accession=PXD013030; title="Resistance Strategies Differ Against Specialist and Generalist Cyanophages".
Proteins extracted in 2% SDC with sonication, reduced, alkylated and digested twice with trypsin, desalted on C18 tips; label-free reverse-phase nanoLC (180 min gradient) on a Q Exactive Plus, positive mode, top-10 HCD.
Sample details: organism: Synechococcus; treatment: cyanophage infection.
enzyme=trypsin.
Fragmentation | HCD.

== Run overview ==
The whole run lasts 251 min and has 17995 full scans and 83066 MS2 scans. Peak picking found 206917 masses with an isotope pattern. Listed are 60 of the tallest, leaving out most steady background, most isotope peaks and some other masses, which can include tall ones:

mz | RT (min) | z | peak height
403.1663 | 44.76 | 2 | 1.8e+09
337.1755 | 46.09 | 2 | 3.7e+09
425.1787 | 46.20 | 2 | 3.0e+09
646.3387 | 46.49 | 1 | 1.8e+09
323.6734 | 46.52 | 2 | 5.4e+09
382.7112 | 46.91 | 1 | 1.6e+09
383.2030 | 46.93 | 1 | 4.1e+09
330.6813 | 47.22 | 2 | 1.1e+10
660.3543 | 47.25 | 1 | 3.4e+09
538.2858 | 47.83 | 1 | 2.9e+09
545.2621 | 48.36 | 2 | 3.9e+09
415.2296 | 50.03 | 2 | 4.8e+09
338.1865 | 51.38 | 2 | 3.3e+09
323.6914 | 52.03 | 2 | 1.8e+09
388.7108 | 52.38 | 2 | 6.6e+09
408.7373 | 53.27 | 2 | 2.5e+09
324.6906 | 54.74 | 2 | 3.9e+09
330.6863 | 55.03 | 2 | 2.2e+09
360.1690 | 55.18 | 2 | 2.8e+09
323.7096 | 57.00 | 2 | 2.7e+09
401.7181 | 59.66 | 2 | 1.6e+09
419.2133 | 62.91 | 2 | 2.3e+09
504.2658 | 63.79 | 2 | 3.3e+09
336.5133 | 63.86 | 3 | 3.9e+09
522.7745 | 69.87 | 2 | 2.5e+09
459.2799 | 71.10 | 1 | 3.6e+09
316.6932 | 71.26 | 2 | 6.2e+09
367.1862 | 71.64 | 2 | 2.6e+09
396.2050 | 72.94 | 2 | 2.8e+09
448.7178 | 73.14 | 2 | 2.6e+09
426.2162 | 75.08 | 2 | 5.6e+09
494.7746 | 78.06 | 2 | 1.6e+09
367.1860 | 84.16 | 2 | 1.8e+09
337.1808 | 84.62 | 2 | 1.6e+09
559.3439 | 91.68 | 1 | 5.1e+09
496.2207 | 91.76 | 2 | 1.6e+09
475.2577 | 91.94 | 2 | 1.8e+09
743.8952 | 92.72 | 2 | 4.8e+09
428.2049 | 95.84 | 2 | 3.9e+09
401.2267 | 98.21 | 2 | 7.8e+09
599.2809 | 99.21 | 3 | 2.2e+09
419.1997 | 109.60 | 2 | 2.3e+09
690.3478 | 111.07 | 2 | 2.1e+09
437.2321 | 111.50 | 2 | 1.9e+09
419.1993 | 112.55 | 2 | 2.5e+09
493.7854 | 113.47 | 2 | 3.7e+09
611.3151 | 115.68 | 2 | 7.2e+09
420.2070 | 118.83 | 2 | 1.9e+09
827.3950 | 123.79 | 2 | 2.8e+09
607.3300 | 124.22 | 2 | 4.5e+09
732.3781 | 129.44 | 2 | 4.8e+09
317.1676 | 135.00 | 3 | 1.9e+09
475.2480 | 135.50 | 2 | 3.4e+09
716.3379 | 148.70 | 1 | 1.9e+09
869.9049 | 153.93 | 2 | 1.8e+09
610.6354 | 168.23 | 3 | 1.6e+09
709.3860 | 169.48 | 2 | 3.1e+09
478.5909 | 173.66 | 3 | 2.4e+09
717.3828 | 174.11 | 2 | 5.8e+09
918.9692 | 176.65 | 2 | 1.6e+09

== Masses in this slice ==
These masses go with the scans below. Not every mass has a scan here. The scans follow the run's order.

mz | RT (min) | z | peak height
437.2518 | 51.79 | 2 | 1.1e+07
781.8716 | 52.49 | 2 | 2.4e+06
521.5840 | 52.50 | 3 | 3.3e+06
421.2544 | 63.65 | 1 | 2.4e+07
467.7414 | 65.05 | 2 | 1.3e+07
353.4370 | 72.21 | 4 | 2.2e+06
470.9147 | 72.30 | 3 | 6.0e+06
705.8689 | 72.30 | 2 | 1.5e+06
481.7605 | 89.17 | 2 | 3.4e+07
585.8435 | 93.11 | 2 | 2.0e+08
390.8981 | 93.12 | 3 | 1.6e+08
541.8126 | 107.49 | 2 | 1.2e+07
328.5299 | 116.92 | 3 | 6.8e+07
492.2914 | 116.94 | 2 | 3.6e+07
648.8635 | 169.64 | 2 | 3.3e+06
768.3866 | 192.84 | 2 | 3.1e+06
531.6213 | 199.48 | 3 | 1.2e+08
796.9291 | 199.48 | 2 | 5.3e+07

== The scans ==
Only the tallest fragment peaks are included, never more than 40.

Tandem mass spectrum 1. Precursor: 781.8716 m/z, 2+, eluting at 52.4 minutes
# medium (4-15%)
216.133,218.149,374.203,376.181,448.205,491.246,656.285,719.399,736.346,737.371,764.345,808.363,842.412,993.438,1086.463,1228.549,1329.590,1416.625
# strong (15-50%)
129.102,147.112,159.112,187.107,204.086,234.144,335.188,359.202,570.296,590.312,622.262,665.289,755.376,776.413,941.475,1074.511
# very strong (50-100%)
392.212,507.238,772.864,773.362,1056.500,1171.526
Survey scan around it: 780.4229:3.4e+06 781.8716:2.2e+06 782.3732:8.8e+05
Peak labels: y1 +K (147.112), y2 +S (234.144), y3 +T (335.188), y4 +G (392.212), y5 +D (507.238), y6 +D (622.262), y8 +SV (808.363), y10 +GQ (993.438), b5 (570.296), b7 +GQ (755.376), b8 +S (842.412), b9 +V (941.475), b10 +D (1056.500), b11 +D (1171.526), b12 +G (1228.549), b13 +T (1329.590), b14 +S (1416.625), y1-H2O (129.102), y2-H2O (216.133), y4-H2O (374.203), b7-H2O (737.371), precursor-H2O++ (772.864), precursor-NH3++ (773.362), int(SV-CO) (159.112), int(SV) (187.107)
Peptide call: RGQVEGQSVDDGTSK (firm, 99%)

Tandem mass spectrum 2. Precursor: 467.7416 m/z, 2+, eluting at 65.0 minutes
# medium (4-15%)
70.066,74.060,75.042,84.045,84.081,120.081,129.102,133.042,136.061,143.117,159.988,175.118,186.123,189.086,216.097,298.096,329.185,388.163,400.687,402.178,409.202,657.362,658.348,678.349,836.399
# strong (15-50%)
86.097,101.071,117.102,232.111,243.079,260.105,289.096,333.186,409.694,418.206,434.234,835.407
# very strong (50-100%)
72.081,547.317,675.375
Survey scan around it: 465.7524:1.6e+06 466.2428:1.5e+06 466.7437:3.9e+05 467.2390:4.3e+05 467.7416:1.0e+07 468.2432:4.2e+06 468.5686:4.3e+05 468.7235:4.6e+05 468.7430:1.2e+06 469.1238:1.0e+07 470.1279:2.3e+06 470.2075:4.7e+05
Peak labels: y1 +R (175.118), y3 +GT (333.186), y4 +T (434.234), y5 +L (547.317), y6 +Q (675.375), y7 +C(cam) (835.407), y7++ (418.206), b2 +VC(cam) (260.105), b3 +Q (388.163), y6-H2O (657.362), y6-NH3 (658.348), y6-H2O++ (329.185), y7-H2O++ (409.202), y7-NH3++ (409.694), a2 (232.111), int(C(cam)Q) (289.096), int(C(cam)QL) (402.178), imm. V (72.081), imm. T (74.060), imm. Q-NH3 (84.045), imm. L/I (86.097), imm. Q (101.071), imm. C(cam) (133.042)
Peptide call: VC(cam)QLTGTR (firm, 99%)

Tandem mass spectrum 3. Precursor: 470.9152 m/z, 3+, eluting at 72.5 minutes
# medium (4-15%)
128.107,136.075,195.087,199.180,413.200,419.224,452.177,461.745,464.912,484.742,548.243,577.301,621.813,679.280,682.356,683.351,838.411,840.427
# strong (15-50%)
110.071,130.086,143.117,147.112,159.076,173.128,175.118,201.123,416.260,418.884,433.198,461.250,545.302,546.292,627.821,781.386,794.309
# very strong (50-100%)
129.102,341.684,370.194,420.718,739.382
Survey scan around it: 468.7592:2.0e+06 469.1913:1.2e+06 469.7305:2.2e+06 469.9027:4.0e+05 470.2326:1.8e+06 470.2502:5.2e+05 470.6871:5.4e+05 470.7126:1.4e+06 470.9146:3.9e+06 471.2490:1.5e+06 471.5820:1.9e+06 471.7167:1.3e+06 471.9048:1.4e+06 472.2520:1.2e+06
Peak labels: y1 +R (175.118), y3 +EE (433.198), y4 +I (546.292), y5 +H (683.351), y8++ +AVD (484.742), y9++ +K(cam) (577.301), y10++ +T (627.821), y10+++ (418.884), a2 (129.102), precursor-H2O+++ (464.912), imm. H (110.071)
Peptide call: GVTK(cam)AVDHIEER (good, 85%)

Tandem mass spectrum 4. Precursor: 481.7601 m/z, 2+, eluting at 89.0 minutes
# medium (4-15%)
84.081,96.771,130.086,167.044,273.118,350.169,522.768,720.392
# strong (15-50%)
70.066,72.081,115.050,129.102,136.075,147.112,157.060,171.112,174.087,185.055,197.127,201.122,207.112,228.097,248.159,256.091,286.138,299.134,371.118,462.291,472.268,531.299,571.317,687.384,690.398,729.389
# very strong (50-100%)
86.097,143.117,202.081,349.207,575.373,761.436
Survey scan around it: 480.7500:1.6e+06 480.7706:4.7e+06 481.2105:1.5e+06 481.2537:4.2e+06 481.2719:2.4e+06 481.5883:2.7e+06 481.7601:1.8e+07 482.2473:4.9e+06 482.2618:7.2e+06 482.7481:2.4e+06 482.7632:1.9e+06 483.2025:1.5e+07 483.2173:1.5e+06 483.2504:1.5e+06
Peak labels: y1 +K (147.112), y2 +T (248.159), y3 +T (349.207), y4 +L (462.291), y5 +I (575.373), y6 +D (690.398), y7 +A (761.436), b2 +SN (202.081), b3 +A (273.118), y1-H2O (129.102), y1-NH3 (130.086), b2-NH3 (185.055), b3-NH3 (256.091), b4-NH3 (371.118), a2 (174.087), imm. K-NH3 (84.081), imm. L/I (86.097)
Peptide call: SNADILTTK (firm, 99%)

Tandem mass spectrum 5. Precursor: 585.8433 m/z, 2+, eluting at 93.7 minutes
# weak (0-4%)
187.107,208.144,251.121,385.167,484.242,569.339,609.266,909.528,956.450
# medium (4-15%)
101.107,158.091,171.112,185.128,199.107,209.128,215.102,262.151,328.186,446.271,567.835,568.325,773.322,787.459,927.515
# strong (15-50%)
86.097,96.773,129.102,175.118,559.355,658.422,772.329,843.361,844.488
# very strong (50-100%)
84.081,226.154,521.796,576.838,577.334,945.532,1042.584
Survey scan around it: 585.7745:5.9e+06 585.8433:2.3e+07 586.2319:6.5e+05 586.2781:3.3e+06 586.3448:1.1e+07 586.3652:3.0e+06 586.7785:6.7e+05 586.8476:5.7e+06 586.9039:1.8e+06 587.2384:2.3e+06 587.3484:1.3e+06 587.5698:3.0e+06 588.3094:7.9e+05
Peak labels: y1 +R (175.118), y2 +S (262.151), y4 +AI (446.271), y5 +L (559.355), y6 +V (658.422), y7 +E (787.459), y8 +G (844.488), y9 +T (945.532), y10 +P (1042.584), y10++ (521.796), b2 +KP (226.154), b9 (909.528), y1-NH3 (158.091), y9-H2O (927.515), b2-H2O (208.144), b2-NH3 (209.128), a1 (101.107), precursor-H2O++ (576.838), precursor-NH3++ (577.334), int(PT-CO) (171.112), int(LA) (185.128), int(PT) (199.107), int(PTGE) (385.167), imm. K-NH3 (84.081), imm. L/I (86.097)
Peptide call: KPTGEVLAISR (firm, 99%)
Looks chimeric with: VDLAYSC(cam)SQK [z=2] - b2 (215.102), b3 (328.186), y5 (609.266), y6 (772.329), y7 (843.361), y8 (956.450)

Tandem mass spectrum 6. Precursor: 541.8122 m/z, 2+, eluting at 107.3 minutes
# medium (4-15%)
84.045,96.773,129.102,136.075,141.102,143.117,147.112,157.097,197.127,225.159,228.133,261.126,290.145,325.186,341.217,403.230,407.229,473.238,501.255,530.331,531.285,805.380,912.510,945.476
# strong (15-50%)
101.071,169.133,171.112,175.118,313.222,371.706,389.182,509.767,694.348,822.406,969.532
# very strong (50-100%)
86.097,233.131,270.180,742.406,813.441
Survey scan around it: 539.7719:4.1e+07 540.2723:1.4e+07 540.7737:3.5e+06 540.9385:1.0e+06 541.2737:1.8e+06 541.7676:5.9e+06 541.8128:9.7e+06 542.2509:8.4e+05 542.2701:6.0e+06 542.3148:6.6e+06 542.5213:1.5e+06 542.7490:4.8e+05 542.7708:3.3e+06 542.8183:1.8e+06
Peak labels: y1 +K (147.112), y5 (530.331), y7 +PD (742.406), y7++ (371.706), y8 +A (813.441), y8++ (407.229), y9 +V (912.510), y10 +G (969.532), b2 +IG (171.112), b3 +V (270.180), b4 +A (341.217), y1-H2O (129.102), a2 (143.117), a4 (313.222), int(GV) (157.097), int(QV) (228.133), int(GVAP) (325.186), imm. Q-NH3 (84.045), imm. L/I (86.097), imm. Q (101.071)
Peptide call: IGVAPDQVGVK (firm, 99%)
Looks chimeric with: M(ox)LQYQIDR [z=2] - y1 (175.118), b2 (261.126), y2 (290.145), b3 (389.182), y3 (403.230), y4 (531.285), y5 (694.348), y6 (822.406)

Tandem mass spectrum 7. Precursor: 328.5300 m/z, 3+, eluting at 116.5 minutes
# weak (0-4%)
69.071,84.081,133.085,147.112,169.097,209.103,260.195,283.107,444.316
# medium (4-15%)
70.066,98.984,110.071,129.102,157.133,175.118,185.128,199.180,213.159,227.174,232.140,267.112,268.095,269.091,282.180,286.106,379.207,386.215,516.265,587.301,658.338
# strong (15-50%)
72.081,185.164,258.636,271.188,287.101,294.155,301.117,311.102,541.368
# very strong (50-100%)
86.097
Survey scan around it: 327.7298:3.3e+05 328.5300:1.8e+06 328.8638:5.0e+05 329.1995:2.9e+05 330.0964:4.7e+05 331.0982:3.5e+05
Peak labels: y1 +R (175.118), y2 +G (232.140), y3 +F (379.207), y4 +H (516.265), y4++ (258.636), y5 +A (587.301), y5++ (294.155), y6 +A (658.338), y7++ +L (386.215), b2 +VI (213.159), a2 (185.164), int(LA-CO) (157.133), int(LA) (185.128), int(IL-CO) (199.180), int(AH) (209.103), int(IL) (227.174), imm. V (72.081), imm. L/I (86.097), imm. H (110.071)
Peptide call: VILAAHFGR (firm, 99%)

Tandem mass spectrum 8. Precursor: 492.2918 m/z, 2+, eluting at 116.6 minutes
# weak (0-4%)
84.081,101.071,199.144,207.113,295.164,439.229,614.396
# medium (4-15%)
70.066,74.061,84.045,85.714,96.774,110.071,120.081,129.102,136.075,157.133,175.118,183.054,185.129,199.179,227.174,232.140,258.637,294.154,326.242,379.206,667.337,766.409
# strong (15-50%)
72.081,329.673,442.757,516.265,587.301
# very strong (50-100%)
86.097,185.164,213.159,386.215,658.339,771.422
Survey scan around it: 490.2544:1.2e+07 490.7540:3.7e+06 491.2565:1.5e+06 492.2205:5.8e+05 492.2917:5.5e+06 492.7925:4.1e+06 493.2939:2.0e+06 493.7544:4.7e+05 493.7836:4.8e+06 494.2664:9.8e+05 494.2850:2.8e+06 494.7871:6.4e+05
The same neutral mass as scan 7, in a different charge state and at about the same time. The peaks in common include that scan's y2, y3, y4, y4++, y5, y5++, y6 and y7++.
Peak labels: y1 +R (175.118), y2 +G (232.140), y3 +F (379.206), y4 +H (516.265), y4++ (258.637), y5 +A (587.301), y5++ (294.154), y6 +A (658.339), y6++ (329.673), y7 +L (771.422), y7++ (386.215), y8++ +I (442.757), b2 +VI (213.159), b3 +L (326.242), a2 (185.164), int(LA-CO) (157.133), int(LA) (185.129), int(IL-CO) (199.179), int(IL) (227.174), imm. V (72.081), imm. L/I (86.097), imm. H (110.071), imm. F (120.081)
Peptide call: VILAAHFGR (firm, 99%)

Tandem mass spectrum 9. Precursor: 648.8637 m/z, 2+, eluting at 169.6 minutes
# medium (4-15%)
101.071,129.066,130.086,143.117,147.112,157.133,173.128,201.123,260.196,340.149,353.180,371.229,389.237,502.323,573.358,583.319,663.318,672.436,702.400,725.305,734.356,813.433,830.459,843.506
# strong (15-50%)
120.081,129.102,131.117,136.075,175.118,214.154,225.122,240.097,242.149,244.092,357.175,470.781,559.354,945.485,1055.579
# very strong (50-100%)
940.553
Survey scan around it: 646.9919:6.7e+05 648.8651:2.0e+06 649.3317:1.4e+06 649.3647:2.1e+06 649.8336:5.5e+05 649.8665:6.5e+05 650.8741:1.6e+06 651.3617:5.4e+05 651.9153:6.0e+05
Peak labels: y1 +R (175.118), y5 (559.354), y6 +L (672.436), y8 +GN (843.506), y9 +P (940.553), y9++ (470.781), y10 +D (1055.579), b2 +LQ (242.149), b3 +D (357.175), y11-H2O++ (583.319), b2-NH3 (225.122), b3-NH3 (340.149), a2 (214.154), int(QD) (244.092), imm. Q (101.071)
Peptide call: LQDPGNLGTILR (speculative, 35%) or LQDPGNLGTLLR (speculative, 30%) or IQDPGNLGTLLR (speculative, 30%)
The sequence fits with Ile and with Leu.

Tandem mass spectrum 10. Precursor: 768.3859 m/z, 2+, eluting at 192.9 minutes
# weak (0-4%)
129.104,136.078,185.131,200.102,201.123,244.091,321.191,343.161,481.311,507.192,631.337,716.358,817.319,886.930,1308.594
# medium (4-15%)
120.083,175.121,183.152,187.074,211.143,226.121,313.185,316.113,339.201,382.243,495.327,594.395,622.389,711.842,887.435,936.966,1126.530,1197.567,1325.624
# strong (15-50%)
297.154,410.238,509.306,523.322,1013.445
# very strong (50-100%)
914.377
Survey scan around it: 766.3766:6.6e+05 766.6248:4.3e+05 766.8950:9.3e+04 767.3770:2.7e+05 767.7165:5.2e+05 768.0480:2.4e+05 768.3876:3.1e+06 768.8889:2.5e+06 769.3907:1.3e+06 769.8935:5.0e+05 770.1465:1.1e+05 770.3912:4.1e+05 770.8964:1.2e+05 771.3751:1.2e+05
Peak labels: y4 (507.192), y6 +YF (817.319), y7 +P (914.377), y8 +V (1013.445), y9 +L (1126.530), y10 +A (1197.567), y11 +Q (1325.624), y12++ +P (711.842), b2 +LP (211.143), b3 +Q (339.201), b4 +A (410.238), b5 +L (523.322), b6 +V (622.389), y11-NH3 (1308.594), b3-H2O (321.191), a4 (382.243), a5 (495.327), a6 (594.395), int(QA) (200.102), int(PQA) (297.154), int(QAL) (313.185), int(PQALV) (509.306)
Peptide call: LPQALVPYFGC(cam)DR (firm, 99%)

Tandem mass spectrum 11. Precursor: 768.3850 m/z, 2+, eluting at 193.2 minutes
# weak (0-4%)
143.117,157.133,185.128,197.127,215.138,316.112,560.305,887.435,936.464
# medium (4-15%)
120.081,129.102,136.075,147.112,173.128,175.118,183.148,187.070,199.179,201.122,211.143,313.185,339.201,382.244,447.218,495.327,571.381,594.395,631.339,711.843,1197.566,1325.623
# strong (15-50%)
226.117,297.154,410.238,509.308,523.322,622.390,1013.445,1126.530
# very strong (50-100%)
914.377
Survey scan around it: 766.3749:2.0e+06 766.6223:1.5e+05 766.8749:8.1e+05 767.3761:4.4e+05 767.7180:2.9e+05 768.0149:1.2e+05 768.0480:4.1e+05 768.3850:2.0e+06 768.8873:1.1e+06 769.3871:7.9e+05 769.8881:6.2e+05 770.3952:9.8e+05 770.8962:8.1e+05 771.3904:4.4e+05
The same precursor as scan 10 and at about the same time. Shared peaks include scan 10's b5, b6, y7, y8, y9, y10, y11 and y12++.
Peak labels: y1 +R (175.118), y7 (914.377), y8 +V (1013.445), y9 +L (1126.530), y10 +A (1197.566), y11 +Q (1325.623), y12++ +P (711.843), b2 +LP (211.143), b3 +Q (339.201), b4 +A (410.238), b5 +L (523.322), b6 +V (622.390), a2 (183.148), a4 (382.244), a5 (495.327), a6 (594.395), int(AL-CO) (157.133), int(AL) (185.128), int(VP) (197.127), int(PQ) (226.117), int(PQA) (297.154), int(QAL) (313.185), int(PQALV) (509.308), imm. F (120.081), imm. Y (136.075)
Peptide call: LPQALVPYFGC(cam)DR (firm, 99%)

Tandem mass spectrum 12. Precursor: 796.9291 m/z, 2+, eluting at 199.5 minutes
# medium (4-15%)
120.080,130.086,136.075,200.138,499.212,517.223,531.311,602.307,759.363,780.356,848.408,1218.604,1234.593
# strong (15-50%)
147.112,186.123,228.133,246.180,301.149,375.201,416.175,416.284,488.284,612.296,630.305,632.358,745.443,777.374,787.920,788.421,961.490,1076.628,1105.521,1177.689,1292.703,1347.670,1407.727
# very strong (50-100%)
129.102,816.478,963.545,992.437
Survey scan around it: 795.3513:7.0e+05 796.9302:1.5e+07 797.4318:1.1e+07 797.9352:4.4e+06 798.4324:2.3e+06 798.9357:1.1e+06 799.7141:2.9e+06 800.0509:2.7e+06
Peak labels: y1 +K (147.112), y2 +V (246.180), y4 +GI (416.284), y5 +D (531.311), y6 +T (632.358), y7 +L (745.443), y8 +A (816.478), y9 +F (963.545), y10 +L (1076.628), y12 +DT (1292.703), y13 +D (1407.727), b2 +GK (186.123), b3 +D (301.149), b4 +D (416.175), b5 +T (517.223), b6 +L (630.305), b7 +F (777.374), b8 +A (848.408), b9 +L (961.490), b12 +TDG (1234.593), b13 +I (1347.670), y1-H2O (129.102), y1-NH3 (130.086), b5-H2O (499.212), b6-H2O (612.296), b7-H2O (759.363), a6 (602.307), precursor-H2O++ (787.920), imm. F (120.080), precursor-H2O++ M+1 (788.421)
Peptide call: GKDDTLFALTDGIVK (firm, 99%)

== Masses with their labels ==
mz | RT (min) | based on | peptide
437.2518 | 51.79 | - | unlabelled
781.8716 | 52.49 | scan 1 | RGQVEGQSVDDGTSK
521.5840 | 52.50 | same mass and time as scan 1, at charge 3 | RGQVEGQSVDDGTSK
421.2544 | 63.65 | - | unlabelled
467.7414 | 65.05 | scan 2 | VC(cam)QLTGTR
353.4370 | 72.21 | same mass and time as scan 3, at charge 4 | GVTK(cam)AVDHIEER
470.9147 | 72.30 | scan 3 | GVTK(cam)AVDHIEER
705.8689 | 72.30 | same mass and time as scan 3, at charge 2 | GVTK(cam)AVDHIEER
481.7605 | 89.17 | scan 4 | SNADILTTK
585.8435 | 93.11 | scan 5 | KPTGEVLAISR
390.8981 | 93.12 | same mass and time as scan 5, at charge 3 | KPTGEVLAISR
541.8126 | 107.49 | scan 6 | IGVAPDQVGVK
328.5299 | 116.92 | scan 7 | VILAAHFGR
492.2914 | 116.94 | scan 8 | VILAAHFGR
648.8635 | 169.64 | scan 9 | LQDPGNLGTILR (I or L uncertain)
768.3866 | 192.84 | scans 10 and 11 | LPQALVPYFGC(cam)DR
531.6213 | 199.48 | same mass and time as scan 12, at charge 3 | GKDDTLFALTDGIVK
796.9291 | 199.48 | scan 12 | GKDDTLFALTDGIVK